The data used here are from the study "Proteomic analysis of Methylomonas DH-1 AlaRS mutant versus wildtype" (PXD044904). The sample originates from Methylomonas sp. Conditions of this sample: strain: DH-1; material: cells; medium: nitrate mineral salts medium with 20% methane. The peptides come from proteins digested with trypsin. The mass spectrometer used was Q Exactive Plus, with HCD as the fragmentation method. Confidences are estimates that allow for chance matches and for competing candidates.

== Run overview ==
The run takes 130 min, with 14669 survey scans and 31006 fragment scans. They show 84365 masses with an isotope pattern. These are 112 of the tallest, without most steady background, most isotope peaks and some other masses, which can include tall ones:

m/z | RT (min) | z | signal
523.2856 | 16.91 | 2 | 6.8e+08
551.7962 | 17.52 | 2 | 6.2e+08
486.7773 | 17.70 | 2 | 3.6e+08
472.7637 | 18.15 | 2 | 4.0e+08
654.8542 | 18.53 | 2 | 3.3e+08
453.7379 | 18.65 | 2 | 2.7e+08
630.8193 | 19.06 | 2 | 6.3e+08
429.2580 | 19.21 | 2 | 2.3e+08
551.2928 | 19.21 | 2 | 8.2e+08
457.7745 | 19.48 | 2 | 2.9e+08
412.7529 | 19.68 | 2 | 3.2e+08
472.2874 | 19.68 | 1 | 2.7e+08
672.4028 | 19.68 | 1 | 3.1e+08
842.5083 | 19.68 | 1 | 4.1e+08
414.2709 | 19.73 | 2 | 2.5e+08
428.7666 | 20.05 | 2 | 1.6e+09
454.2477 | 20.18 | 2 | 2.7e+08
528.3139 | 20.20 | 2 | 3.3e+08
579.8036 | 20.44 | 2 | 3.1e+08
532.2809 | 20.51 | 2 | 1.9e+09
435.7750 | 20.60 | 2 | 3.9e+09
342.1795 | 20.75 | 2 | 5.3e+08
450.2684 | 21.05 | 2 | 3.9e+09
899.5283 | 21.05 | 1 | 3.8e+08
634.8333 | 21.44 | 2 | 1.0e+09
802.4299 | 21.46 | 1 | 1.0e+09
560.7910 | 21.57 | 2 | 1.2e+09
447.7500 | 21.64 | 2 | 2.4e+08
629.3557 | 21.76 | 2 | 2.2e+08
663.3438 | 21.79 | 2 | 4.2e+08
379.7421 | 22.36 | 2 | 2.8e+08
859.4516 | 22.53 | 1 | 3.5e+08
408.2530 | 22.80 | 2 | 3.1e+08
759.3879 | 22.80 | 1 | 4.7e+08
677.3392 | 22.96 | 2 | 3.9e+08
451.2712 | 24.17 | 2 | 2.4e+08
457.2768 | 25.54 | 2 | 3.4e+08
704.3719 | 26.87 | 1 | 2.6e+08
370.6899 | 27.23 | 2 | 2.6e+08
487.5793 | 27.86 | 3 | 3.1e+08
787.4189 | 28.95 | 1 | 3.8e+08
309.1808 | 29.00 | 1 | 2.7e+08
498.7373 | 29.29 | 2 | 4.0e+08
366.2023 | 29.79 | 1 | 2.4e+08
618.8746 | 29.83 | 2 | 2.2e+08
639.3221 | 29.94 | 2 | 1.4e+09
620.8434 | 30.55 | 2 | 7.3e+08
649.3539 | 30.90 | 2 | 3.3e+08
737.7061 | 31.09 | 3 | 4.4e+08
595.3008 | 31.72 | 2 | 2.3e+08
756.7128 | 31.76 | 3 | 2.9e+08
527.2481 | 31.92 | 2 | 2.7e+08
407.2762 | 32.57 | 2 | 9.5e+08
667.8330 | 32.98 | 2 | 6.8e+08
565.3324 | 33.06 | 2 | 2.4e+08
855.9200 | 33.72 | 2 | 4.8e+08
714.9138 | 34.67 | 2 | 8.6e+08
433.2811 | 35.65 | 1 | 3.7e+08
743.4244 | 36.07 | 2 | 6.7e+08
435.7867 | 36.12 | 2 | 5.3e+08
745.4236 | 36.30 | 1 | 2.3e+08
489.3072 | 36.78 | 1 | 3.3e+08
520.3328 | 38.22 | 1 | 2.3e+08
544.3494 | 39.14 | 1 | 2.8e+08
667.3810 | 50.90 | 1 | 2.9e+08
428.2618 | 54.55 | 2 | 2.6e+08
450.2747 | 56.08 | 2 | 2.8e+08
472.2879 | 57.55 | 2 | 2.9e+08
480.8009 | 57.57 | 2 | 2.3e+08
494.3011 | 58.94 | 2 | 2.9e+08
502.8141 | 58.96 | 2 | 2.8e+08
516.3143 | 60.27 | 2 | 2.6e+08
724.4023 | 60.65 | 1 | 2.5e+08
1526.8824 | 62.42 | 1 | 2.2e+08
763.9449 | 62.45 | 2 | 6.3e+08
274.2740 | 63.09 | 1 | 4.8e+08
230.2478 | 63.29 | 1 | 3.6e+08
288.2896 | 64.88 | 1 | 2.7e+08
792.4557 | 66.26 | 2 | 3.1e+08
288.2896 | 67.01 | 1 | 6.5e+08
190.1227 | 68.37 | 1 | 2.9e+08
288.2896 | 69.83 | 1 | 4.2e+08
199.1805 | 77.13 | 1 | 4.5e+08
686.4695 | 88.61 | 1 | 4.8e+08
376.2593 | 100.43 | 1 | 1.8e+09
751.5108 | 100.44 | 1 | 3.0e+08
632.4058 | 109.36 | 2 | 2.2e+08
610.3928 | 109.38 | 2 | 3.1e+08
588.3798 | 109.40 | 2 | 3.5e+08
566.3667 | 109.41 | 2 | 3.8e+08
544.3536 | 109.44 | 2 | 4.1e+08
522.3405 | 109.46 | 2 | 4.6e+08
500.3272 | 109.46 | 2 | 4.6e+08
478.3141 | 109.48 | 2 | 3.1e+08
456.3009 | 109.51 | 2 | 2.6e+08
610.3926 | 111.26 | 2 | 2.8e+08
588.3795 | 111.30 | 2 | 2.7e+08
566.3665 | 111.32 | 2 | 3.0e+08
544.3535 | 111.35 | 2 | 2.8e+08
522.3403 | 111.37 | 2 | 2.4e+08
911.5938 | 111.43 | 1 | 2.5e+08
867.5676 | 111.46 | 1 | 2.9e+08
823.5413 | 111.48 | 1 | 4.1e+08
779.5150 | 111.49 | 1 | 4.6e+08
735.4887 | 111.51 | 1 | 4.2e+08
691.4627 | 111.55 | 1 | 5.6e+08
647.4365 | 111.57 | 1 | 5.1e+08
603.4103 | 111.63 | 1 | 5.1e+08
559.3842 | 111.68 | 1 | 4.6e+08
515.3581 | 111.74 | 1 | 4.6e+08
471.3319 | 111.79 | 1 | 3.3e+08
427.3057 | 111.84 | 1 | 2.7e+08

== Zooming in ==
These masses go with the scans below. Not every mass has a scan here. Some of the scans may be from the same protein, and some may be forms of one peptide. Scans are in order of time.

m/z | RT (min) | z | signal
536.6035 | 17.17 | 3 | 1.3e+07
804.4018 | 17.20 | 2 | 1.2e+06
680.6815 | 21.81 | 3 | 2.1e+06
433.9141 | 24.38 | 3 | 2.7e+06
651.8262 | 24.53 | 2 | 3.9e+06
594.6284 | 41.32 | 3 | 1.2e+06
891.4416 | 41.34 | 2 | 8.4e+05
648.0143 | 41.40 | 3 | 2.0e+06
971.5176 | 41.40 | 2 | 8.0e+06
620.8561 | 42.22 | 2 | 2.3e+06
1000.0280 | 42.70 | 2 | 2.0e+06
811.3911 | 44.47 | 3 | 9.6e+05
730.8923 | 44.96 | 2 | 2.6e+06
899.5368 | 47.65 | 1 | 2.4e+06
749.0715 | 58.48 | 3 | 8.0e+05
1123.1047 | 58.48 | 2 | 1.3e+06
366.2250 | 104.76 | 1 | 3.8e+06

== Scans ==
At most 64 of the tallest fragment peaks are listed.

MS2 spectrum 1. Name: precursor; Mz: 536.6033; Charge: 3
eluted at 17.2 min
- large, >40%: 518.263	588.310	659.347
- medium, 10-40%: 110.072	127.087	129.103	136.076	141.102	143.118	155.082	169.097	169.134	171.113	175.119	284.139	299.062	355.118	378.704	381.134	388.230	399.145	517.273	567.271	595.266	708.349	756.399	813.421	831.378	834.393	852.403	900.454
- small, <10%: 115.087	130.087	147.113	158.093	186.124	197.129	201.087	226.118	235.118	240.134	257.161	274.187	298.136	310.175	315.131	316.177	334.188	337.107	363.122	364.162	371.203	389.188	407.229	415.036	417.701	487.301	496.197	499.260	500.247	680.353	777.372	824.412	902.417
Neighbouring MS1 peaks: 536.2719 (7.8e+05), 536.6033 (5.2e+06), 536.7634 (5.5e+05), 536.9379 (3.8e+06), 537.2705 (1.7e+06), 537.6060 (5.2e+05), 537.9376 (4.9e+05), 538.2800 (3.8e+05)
Leading candidate: C[+57.0215]THPVLSGPAAENVR
ID confidence: 0.99
Other possibilities: none close
Protein: Ribose-phosphate pyrophosphokinase (prs, A0A177PEI7, Methylomonas koyamae)
What each peak is: [(110.072, "immonium H"), (127.087, "GP-CO internal"), (141.102, "PA-CO internal"), (155.082, "GP internal"), (158.093, "y1-NH3"), (169.097, "PA internal"), (169.134, "PV-CO internal"), (175.119, "y1"), (197.129, "PV internal"), (201.087, "AE internal"), (226.118, "GPA internal"), (235.118, "HP internal"), (240.134, "PAA internal"), (257.161, "y2-NH3"), (274.187, "y2"), (298.136, "b5++"), (315.131, "AEN internal"), (334.188, "HPV internal"), (371.203, "y3-NH3"), (378.704, "y7++"), (381.134, "b3-H2O"), (388.230, "y3"), (389.188, "b7-H2O++"), (399.145, "b3"), (417.701, "b8-H2O++"), (496.197, "b4"), (499.260, "y4-H2O"), (500.247, "y4-NH3"), (517.273, "y4"), (567.271, "a5"), (588.310, "y5"), (595.266, "b5"), (659.347, "y6"), (680.353, "a6"), (708.349, "b6"), (756.399, "y7"), (777.372, "b7-H2O"), (813.421, "y8"), (824.412, "a8"), (834.393, "b8-H2O"), (852.403, "b8"), (900.454, "y9")]

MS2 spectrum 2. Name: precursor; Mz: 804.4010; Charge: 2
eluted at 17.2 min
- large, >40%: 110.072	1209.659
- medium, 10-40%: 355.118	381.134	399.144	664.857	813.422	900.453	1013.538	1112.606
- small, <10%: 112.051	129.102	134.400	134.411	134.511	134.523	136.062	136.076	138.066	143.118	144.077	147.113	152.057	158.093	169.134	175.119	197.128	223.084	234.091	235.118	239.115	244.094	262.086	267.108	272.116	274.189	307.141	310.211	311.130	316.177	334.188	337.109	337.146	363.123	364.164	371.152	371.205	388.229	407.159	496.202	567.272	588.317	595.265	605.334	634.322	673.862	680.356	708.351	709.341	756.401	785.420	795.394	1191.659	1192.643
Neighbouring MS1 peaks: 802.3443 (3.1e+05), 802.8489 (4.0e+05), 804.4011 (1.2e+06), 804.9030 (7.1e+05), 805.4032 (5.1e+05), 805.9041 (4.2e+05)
The same neutral mass as scan 1, in a different charge state and at about the same time. The peaks in common include that scan's b6, y1, y2, y3, y5, y7, y8 and y9.
Leading candidate: C[+57.0215]THPVLSGPAAENVR
ID confidence: 0.99
Other possibilities: none close
Protein: Ribose-phosphate pyrophosphokinase (prs, A0A177PEI7, Methylomonas koyamae)
What each peak is: [(110.072, "immonium H"), (158.093, "y1-NH3"), (169.134, "PV-CO internal"), (175.119, "y1"), (197.128, "PV internal"), (234.091, "a2"), (235.118, "HP internal"), (239.115, "TH internal"), (244.094, "EN internal"), (262.086, "b2"), (274.189, "y2"), (310.211, "PVL internal"), (334.188, "HPV internal"), (371.152, "a3"), (371.205, "y3-NH3"), (381.134, "b3-H2O"), (388.229, "y3"), (399.144, "b3"), (496.202, "b4"), (567.272, "a5"), (588.317, "y5"), (595.265, "b5"), (605.334, "y12++"), (664.857, "y13-H2O++"), (673.862, "y13++"), (680.356, "a6"), (708.351, "b6"), (756.401, "y7"), (813.422, "y8"), (900.453, "y9"), (1013.538, "y10"), (1112.606, "y11"), (1191.659, "y12-H2O"), (1192.643, "y12-NH3"), (1209.659, "y12")]

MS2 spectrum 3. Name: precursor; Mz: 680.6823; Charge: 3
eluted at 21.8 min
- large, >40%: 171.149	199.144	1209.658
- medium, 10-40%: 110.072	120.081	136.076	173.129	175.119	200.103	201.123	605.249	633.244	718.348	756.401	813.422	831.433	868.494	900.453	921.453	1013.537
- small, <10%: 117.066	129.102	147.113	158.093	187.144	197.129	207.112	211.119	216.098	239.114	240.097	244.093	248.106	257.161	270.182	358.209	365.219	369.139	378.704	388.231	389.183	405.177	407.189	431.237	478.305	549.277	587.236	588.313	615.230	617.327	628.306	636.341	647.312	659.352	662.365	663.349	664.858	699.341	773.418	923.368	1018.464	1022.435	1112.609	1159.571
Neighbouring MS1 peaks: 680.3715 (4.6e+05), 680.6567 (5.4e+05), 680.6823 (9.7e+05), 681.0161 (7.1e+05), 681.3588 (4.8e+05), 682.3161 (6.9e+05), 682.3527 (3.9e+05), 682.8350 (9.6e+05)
Against scan 1, the neutral mass is about 432.24 Da heavier. The peaks in common include scan 1's y1, y3, y5, y6, y7, y7++, y8 and y9.
Leading candidate: VVAYC[+57.0215]THPVLSGPAAENVR
ID confidence: 0.99
Other possibilities: none close
Protein: Ribose-phosphate pyrophosphokinase (prs, A0A177PEI7, Methylomonas koyamae)
What each peak is: [(110.072, "immonium H"), (136.076, "immonium Y"), (158.093, "y1-NH3"), (171.149, "a2"), (173.129, "LS-CO internal"), (175.119, "y1"), (197.129, "PV internal"), (199.144, "b2"), (201.123, "LS internal"), (211.119, "TH-CO internal"), (216.098, "EN-CO internal"), (239.114, "TH internal"), (244.093, "EN internal"), (257.161, "y2-NH3"), (270.182, "b3"), (378.704, "y7++"), (388.231, "y3"), (407.189, "b7-H2O++"), (588.313, "y5"), (659.352, "y6"), (664.858, "y13-H2O++"), (756.401, "y7"), (813.422, "y8"), (900.453, "y9"), (921.453, "y17++"), (1013.537, "y10"), (1112.609, "y11"), (1209.658, "y12")]

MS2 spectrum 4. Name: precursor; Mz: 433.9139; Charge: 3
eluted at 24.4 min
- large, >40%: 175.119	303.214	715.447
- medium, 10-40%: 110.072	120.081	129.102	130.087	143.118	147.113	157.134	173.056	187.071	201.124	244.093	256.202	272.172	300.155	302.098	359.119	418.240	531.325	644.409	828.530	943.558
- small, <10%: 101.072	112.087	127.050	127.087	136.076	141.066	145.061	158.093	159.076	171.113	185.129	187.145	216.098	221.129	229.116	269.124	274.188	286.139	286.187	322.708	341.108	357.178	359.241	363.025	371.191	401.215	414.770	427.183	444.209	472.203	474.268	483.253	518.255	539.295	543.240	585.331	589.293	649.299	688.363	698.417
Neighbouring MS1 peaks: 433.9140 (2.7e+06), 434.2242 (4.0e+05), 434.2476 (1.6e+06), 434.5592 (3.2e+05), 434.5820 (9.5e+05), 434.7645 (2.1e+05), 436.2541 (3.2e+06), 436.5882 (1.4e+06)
Leading candidate: LGDADLAIIDKR
ID confidence: 0.99
Other possibilities: none close
Protein: Ribose-phosphate pyrophosphokinase (prs, A0A177PEI7, Methylomonas koyamae)
What each peak is: [(112.087, "immonium R-NH3"), (143.118, "a2"), (145.061, "GD-CO internal"), (157.134, "LA-CO internal"), (158.093, "y1-NH3"), (159.076, "DA-CO internal"), (171.113, "b2"), (173.056, "GD internal"), (175.119, "y1"), (185.129, "LA internal"), (187.071, "DA internal"), (201.124, "DL-CO internal"), (229.116, "DL internal"), (244.093, "GDA internal"), (286.139, "b3"), (286.187, "y2-NH3"), (300.155, "ADL internal"), (302.098, "DAD internal"), (303.214, "y2"), (322.708, "y5++"), (357.178, "b4"), (359.119, "GDAD internal"), (371.191, "ADLA internal"), (401.215, "y3-NH3"), (414.770, "y7++"), (418.240, "y3"), (444.209, "a5"), (472.203, "b5"), (531.325, "y4"), (644.409, "y5"), (698.417, "y6-NH3"), (715.447, "y6"), (828.530, "y7"), (943.558, "y8")]

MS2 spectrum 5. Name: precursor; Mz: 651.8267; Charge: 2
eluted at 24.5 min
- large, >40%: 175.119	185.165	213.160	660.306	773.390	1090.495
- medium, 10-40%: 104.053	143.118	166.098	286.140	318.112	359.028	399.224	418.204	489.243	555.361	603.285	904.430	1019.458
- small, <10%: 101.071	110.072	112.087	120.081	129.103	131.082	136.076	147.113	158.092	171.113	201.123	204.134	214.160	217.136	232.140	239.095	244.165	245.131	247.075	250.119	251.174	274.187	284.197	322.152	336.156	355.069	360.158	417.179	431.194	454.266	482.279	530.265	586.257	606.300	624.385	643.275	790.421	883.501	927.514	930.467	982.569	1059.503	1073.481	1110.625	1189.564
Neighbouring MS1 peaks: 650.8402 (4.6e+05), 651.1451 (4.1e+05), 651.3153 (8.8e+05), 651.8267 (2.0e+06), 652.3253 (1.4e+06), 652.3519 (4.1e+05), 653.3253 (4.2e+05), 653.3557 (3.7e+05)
Leading candidate: LVADMIGNAGADR
ID confidence: 0.99
Other possibilities: none close
Protein: Ribose-phosphate pyrophosphokinase (prs, A0A177PEI7, Methylomonas koyamae)
What each peak is: [(104.053, "immonium M"), (112.087, "immonium R-NH3"), (143.118, "VA-CO internal"), (158.092, "y1-NH3"), (171.113, "VA internal"), (175.119, "y1"), (185.165, "a2"), (213.160, "b2"), (217.136, "MI-CO internal"), (245.131, "MI internal"), (247.075, "DM internal"), (284.197, "b3"), (286.140, "VAD internal"), (318.112, "ADM internal"), (360.158, "DMI internal"), (399.224, "b4"), (417.179, "VADM internal"), (418.204, "y4"), (431.194, "ADMI internal"), (489.243, "y5"), (530.265, "b5"), (586.257, "y6-NH3"), (603.285, "y6"), (643.275, "y7-NH3"), (660.306, "y7"), (773.390, "y8"), (904.430, "y9"), (1019.458, "y10"), (1090.495, "y11"), (1189.564, "y12")]

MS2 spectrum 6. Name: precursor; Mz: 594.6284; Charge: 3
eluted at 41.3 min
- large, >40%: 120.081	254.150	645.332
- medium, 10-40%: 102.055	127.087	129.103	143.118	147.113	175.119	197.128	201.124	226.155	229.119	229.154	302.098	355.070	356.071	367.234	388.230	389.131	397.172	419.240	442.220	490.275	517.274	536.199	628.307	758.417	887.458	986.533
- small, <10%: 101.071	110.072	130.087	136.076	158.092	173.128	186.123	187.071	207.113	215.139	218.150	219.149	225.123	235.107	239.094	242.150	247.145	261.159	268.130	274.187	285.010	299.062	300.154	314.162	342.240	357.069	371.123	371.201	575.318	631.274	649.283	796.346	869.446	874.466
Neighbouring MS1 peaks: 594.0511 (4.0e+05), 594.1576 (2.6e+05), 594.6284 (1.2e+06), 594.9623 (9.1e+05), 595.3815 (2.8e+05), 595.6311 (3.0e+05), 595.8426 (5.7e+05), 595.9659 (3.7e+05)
Leading candidate: FSDGEIFVEIQENVR
ID confidence: 0.99
Other possibilities: none close
Protein: Ribose-phosphate pyrophosphokinase (prs, A0A177PEI7, Methylomonas koyamae)
What each peak is: [(101.071, "immonium Q"), (102.055, "immonium E"), (120.081, "immonium F"), (158.092, "y1-NH3"), (175.119, "y1"), (187.071, "GE internal"), (201.124, "VE-CO internal"), (207.113, "a2"), (219.149, "FV-CO internal"), (229.119, "VE internal"), (235.107, "b2"), (242.150, "IQ internal"), (247.145, "FV internal"), (261.159, "IF internal"), (274.187, "y2"), (300.154, "GEI internal"), (302.098, "DGE internal"), (314.162, "y5-H2O++"), (371.201, "y3-NH3"), (388.230, "y3"), (389.131, "SDGE internal"), (517.274, "y4"), (536.199, "b5"), (628.307, "y5-NH3"), (631.274, "b6-H2O"), (645.332, "y5"), (649.283, "b6"), (758.417, "y6"), (796.346, "b7"), (869.446, "y7-H2O"), (887.458, "y7"), (986.533, "y8")]

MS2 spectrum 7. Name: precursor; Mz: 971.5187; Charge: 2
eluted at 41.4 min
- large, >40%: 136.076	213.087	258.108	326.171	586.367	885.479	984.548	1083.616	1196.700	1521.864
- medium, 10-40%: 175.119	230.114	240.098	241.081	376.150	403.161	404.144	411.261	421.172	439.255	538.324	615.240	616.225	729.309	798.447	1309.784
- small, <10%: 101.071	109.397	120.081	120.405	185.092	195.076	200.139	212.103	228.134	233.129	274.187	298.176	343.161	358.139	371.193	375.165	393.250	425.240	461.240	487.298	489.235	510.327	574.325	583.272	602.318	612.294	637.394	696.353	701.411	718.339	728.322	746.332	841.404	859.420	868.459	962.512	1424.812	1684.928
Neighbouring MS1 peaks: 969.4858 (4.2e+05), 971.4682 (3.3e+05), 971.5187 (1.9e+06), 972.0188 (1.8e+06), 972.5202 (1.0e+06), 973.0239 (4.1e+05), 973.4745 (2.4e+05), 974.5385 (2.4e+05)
Leading candidate: QEYPDLIVVSPDVGGVVR
ID confidence: 0.99
Other possibilities: none close
Protein: Ribose-phosphate pyrophosphokinase (prs, A0A177PEI7, Methylomonas koyamae)
What each peak is: [(101.071, "a1"), (136.076, "immonium Y"), (175.119, "y1"), (185.092, "SP internal"), (213.087, "PD internal"), (230.114, "a2"), (240.098, "b2-H2O"), (241.081, "b2-NH3"), (258.108, "b2"), (274.187, "y2"), (326.171, "PDL internal"), (376.150, "YPD internal"), (403.161, "b3-H2O"), (404.144, "b3-NH3"), (421.172, "b3"), (439.255, "PDLI internal"), (487.298, "y5"), (489.235, "YPDL internal"), (538.324, "PDLIV internal"), (586.367, "y6"), (615.240, "b5-H2O"), (616.225, "b5-NH3"), (637.394, "PDLIVV internal"), (718.339, "a6"), (728.322, "b6-H2O"), (729.309, "b6-NH3"), (746.332, "b6"), (798.447, "y8"), (841.404, "b7-H2O"), (859.420, "b7"), (868.459, "y9-NH3"), (885.479, "y9"), (962.512, "p-H2O++"), (984.548, "y10"), (1083.616, "y11"), (1196.700, "y12"), (1309.784, "y13"), (1424.812, "y14"), (1521.864, "y15"), (1684.928, "y16")]

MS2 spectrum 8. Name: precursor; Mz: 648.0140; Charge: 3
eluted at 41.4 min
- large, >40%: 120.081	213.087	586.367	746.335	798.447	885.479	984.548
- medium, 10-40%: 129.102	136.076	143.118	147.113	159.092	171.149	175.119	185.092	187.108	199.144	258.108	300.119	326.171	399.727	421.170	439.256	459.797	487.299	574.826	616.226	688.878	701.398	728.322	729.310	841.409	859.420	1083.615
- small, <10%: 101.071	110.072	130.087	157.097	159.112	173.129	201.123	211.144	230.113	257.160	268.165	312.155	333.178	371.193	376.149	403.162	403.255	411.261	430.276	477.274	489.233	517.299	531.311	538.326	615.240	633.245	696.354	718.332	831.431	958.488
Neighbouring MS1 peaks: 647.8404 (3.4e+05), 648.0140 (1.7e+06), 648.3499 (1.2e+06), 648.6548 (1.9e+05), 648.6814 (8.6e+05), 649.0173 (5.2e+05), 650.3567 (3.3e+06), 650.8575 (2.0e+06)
Same neutral mass as scan 7, in a different charge state and at about the same time. The peaks in common include that scan's b7, y1, y5, y6, y8, y9, y10 and y11.
Leading candidate: QEYPDLIVVSPDVGGVVR
ID confidence: 0.99
Other possibilities: none close
Protein: Ribose-phosphate pyrophosphokinase (prs, A0A177PEI7, Methylomonas koyamae)
What each peak is: [(101.071, "a1"), (129.102, "VG-CO internal"), (136.076, "immonium Y"), (157.097, "VG internal"), (159.112, "VS-CO internal"), (171.149, "VV-CO internal"), (175.119, "y1"), (185.092, "SP internal"), (187.108, "VS internal"), (199.144, "VV internal"), (213.087, "PD internal"), (230.113, "a2"), (257.160, "y2-NH3"), (258.108, "b2"), (300.119, "SPD internal"), (312.155, "PDV internal"), (326.171, "PDL internal"), (376.149, "YPD internal"), (399.727, "y8++"), (403.162, "b3-H2O"), (421.170, "b3"), (430.276, "y4"), (439.256, "PDLI internal"), (487.299, "y5"), (489.233, "YPDL internal"), (538.326, "PDLIV internal"), (586.367, "y6"), (615.240, "b5-H2O"), (616.226, "b5-NH3"), (633.245, "b5"), (701.398, "y7"), (728.322, "b6-H2O"), (729.310, "b6-NH3"), (746.335, "b6"), (798.447, "y8"), (841.409, "b7-H2O"), (859.420, "b7"), (885.479, "y9"), (958.488, "b8"), (984.548, "y10"), (1083.615, "y11")]

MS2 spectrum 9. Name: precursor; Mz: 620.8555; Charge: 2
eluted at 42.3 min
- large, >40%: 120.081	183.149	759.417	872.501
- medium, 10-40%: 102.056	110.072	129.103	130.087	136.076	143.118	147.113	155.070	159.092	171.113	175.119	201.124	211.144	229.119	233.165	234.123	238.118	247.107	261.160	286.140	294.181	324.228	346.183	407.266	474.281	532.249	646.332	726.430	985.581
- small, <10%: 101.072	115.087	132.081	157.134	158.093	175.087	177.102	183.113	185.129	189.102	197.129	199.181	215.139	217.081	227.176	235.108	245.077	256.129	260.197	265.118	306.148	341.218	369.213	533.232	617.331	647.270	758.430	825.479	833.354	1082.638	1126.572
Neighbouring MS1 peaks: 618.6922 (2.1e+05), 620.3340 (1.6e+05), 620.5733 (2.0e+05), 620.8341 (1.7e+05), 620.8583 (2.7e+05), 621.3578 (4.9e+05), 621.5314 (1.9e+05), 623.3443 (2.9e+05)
Leading candidate: ASPILLGDIWR
ID confidence: 0.99
Other possibilities: none close
Protein: Ribose-phosphate pyrophosphokinase (prs, A0A177PEI7, Methylomonas koyamae)
What each peak is: [(158.093, "y1-NH3"), (159.092, "immonium W"), (175.119, "y1"), (238.118, "b3-H2O"), (256.129, "b3"), (286.140, "LGD internal"), (324.228, "PIL internal"), (341.218, "a4"), (369.213, "b4"), (474.281, "y3"), (646.332, "y5"), (759.417, "y6"), (872.501, "y7"), (985.581, "y8"), (1082.638, "y9")]

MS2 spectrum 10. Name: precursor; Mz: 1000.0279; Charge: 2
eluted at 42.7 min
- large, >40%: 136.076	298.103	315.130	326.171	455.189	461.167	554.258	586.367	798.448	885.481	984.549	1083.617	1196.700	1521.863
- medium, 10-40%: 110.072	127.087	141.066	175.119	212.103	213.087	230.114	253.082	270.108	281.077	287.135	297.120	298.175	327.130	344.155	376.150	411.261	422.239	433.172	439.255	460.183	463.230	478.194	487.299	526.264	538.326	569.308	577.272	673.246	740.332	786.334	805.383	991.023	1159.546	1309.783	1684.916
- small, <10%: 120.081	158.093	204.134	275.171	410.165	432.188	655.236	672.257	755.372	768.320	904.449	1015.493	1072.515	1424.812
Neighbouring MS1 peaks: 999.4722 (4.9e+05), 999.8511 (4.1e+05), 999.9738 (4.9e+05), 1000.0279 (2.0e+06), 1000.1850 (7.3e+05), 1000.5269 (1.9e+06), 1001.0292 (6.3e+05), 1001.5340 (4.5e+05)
Compared with scan 7, the neutral mass is about 57.02 Da heavier. Shared peaks include that scan's y9, y10, y11, y12, y13, y14, y15 and y16. Shifted by that mass: scan 7's b2 to 315.130, b3 to 478.194.
Leading candidate: QE[+57.0215]YPDLIVVSPDVGGVVR
ID confidence: 0.70
Other possibilities: none close
Protein: Ribose-phosphate pyrophosphokinase (prs, A0A177PEI7, Methylomonas koyamae), if the peptide is right
What each peak is: [(136.076, "immonium Y"), (158.093, "y1-NH3"), (175.119, "y1"), (213.087, "PD internal"), (287.135, "a2"), (297.120, "b2-H2O"), (298.103, "b2-NH3"), (315.130, "b2"), (326.171, "PDL internal"), (376.150, "YPD internal"), (439.255, "PDLI internal"), (460.183, "b3-H2O"), (461.167, "b3-NH3"), (478.194, "b3"), (487.299, "y5"), (538.326, "PDLIV internal"), (586.367, "y6"), (672.257, "b5-H2O"), (673.246, "b5-NH3"), (786.334, "b6-NH3"), (798.448, "y8"), (885.481, "y9"), (984.549, "y10"), (991.023, "p-H2O++"), (1083.617, "y11"), (1196.700, "y12"), (1309.783, "y13"), (1424.812, "y14"), (1521.863, "y15"), (1684.916, "y16")]

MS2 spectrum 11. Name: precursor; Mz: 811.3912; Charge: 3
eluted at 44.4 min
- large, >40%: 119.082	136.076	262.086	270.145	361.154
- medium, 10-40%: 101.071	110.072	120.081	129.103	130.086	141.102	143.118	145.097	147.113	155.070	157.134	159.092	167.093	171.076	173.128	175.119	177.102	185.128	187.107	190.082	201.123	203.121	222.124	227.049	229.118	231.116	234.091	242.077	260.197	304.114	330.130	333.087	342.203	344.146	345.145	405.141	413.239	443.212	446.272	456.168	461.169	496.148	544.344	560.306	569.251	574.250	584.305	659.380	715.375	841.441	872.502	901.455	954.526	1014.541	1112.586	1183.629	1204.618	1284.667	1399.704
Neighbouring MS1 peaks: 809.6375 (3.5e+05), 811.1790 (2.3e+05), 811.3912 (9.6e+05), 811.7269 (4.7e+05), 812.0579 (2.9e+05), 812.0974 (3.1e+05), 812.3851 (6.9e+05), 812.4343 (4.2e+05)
Leading candidate: TC[+57.0215]VMVDDLVDTAGTLC[+57.0215]HAAAALK
ID confidence: 0.99
Other possibilities: none close
Protein: Ribose-phosphate pyrophosphokinase (prs, A0A177PEI7, Methylomonas koyamae)
What each peak is: [(110.072, "immonium H"), (129.103, "y1-H2O"), (130.086, "y1-NH3"), (147.113, "y1"), (234.091, "a2"), (260.197, "y2"), (262.086, "b2"), (330.130, "VDD internal"), (344.146, "DDL internal"), (361.154, "b3"), (443.212, "VDDL internal"), (461.169, "MVDD internal"), (544.344, "y6"), (841.441, "y8"), (954.526, "y9"), (1112.586, "y11"), (1183.629, "y12"), (1284.667, "y13"), (1399.704, "y14")]

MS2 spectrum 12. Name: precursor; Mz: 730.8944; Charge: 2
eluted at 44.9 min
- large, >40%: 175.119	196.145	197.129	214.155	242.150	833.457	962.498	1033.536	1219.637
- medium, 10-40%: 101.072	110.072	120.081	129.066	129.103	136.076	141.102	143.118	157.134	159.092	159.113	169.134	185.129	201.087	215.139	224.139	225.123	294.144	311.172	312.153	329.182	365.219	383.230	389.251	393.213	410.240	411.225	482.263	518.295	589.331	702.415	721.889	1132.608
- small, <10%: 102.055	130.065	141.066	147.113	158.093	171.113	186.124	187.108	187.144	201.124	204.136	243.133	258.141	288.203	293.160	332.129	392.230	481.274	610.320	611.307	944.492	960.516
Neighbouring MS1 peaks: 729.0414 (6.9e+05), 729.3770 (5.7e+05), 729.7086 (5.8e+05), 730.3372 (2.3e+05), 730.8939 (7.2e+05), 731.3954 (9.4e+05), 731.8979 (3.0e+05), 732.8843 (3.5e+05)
Leading candidate: QLSVAEMLAETIR
ID confidence: 0.99
Other possibilities: none close
Protein: Ribose-phosphate pyrophosphokinase (prs, A0A177PEI7, Methylomonas koyamae)
What each peak is: [(101.072, "a1"), (102.055, "immonium E"), (143.118, "VA-CO internal"), (157.134, "LA-CO internal"), (158.093, "y1-NH3"), (159.113, "SV-CO internal"), (171.113, "VA internal"), (175.119, "y1"), (185.129, "LA internal"), (187.108, "SV internal"), (187.144, "TI-CO internal"), (197.129, "TI-H2O internal"), (201.087, "AE internal"), (201.124, "LS internal"), (214.155, "a2"), (215.139, "TI internal"), (224.139, "b2-H2O"), (225.123, "b2-NH3"), (242.150, "b2"), (288.203, "y2"), (311.172, "b3-H2O"), (312.153, "b3-NH3"), (329.182, "b3"), (332.129, "AEM internal"), (389.251, "y3"), (410.240, "b4-H2O"), (411.225, "b4-NH3"), (481.274, "b5-H2O"), (482.263, "b5-NH3"), (518.295, "y4"), (589.331, "y5"), (610.320, "y11++"), (611.307, "b6-NH3"), (702.415, "y6"), (721.889, "p-H2O++"), (833.457, "y7"), (944.492, "y8-H2O"), (962.498, "y8"), (1033.536, "y9"), (1132.608, "y10"), (1219.637, "y11")]

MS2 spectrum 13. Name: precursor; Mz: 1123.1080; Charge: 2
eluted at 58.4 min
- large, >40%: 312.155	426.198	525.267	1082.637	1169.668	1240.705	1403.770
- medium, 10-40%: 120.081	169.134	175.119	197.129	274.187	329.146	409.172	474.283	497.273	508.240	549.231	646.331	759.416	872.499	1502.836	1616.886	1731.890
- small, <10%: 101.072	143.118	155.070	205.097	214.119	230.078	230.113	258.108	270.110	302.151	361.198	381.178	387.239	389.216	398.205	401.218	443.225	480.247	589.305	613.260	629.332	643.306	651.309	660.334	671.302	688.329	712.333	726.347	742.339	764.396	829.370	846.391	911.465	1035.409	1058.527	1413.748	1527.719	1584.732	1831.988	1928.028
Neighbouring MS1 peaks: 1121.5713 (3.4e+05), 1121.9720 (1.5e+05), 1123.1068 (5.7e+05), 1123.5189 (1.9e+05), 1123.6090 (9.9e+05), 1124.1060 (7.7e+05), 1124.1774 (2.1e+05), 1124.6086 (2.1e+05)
Against scan 9, this peptide measures about 1004.50 Da heavier. The peaks in common include scan 9's y1, y3, y5, y6, y7 and y9.
Leading candidate: FGIPVDNVYASPILLGDIWR
ID confidence: 0.99
Other possibilities: none close
Protein: Ribose-phosphate pyrophosphokinase (prs, A0A177PEI7, Methylomonas koyamae)
What each peak is: [(120.081, "immonium F"), (169.134, "PV-CO internal"), (175.119, "y1"), (197.129, "PV internal"), (205.097, "b2"), (214.119, "NV internal"), (230.078, "DN internal"), (312.155, "PVD internal"), (329.146, "VDN internal"), (361.198, "y2"), (426.198, "PVDN internal"), (474.283, "y3"), (525.267, "PVDNV internal"), (589.305, "y4"), (629.332, "b6"), (646.331, "y5"), (688.329, "PVDNVY internal"), (726.347, "b7-NH3"), (759.416, "y6"), (872.499, "y7"), (1058.527, "b10-H2O"), (1082.637, "y9"), (1169.668, "y10"), (1240.705, "y11"), (1403.770, "y12"), (1502.836, "y13"), (1616.886, "y14"), (1928.028, "y17")]

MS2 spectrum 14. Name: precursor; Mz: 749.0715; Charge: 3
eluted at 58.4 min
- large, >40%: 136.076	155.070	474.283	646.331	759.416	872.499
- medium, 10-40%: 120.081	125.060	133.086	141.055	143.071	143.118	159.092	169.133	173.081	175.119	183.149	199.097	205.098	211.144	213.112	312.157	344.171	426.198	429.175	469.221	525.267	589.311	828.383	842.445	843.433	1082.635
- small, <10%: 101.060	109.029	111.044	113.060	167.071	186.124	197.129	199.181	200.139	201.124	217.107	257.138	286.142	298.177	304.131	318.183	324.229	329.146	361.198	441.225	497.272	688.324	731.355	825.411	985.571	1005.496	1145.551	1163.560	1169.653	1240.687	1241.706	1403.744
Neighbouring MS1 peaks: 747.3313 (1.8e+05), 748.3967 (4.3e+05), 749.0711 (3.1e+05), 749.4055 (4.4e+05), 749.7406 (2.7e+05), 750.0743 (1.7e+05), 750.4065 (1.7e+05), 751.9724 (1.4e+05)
The same neutral mass as scan 13, at another charge and at about the same time. Shared peaks include scan 13's y4, y5, y6, y7, y9, y10, y11 and y12.
Leading candidate: FGIPVDNVYASPILLGDIWR
ID confidence: 0.99
Other possibilities: none close
Protein: Ribose-phosphate pyrophosphokinase (prs, A0A177PEI7, Methylomonas koyamae)
What each peak is: [(120.081, "immonium F"), (136.076, "immonium Y"), (159.092, "immonium W"), (169.133, "PV-CO internal"), (175.119, "y1"), (183.149, "IP-CO internal"), (197.129, "PV internal"), (205.098, "b2"), (211.144, "IP internal"), (286.142, "LGD internal"), (298.177, "SPI internal"), (312.157, "PVD internal"), (318.183, "b3"), (324.229, "PIL internal"), (329.146, "VDN internal"), (344.171, "y2-NH3"), (361.198, "y2"), (426.198, "PVDN internal"), (474.283, "y3"), (525.267, "PVDNV internal"), (589.311, "y4"), (646.331, "y5"), (759.416, "y6"), (825.411, "b8-NH3"), (842.445, "b8"), (872.499, "y7"), (985.571, "y8"), (1005.496, "b9"), (1082.635, "y9"), (1145.551, "b11-H2O"), (1163.560, "b11"), (1169.653, "y10"), (1240.687, "y11"), (1403.744, "y12")]

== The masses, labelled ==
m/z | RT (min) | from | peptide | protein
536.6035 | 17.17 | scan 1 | C[+57.0215]THPVLSGPAAENVR | prs
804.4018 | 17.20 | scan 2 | C[+57.0215]THPVLSGPAAENVR | prs
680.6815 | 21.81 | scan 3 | VVAYC[+57.0215]THPVLSGPAAENVR | prs
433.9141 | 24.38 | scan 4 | LGDADLAIIDKR | prs
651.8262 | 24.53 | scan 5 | LVADMIGNAGADR | prs
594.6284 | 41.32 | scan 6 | FSDGEIFVEIQENVR | prs
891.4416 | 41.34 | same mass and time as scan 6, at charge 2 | FSDGEIFVEIQENVR | prs
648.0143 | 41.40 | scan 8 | QEYPDLIVVSPDVGGVVR | prs
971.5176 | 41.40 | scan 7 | QEYPDLIVVSPDVGGVVR | prs
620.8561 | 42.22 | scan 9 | ASPILLGDIWR | prs
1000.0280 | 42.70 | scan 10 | QE[+57.0215]YPDLIVVSPDVGGVVR (uncertain) | prs, if the peptide is right
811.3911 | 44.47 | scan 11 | TC[+57.0215]VMVDDLVDTAGTLC[+57.0215]HAAAALK | prs
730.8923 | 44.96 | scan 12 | QLSVAEMLAETIR | prs
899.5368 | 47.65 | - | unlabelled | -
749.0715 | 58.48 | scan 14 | FGIPVDNVYASPILLGDIWR | prs
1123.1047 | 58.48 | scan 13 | FGIPVDNVYASPILLGDIWR | prs
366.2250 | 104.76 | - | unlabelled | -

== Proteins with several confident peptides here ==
- Scans 1, 2, 3, 4, 5, 6, 7, 8, 9, 11, 12, 13 and 14: 10 peptides of Ribose-phosphate pyrophosphokinase (prs, A0A177PEI7, Methylomonas koyamae). These scans cover residues 37-51, 114-126, 141-178, 186-197, 217-239, 246-264 and 291-303 of its 317 residues. Scan 10 may belong here too.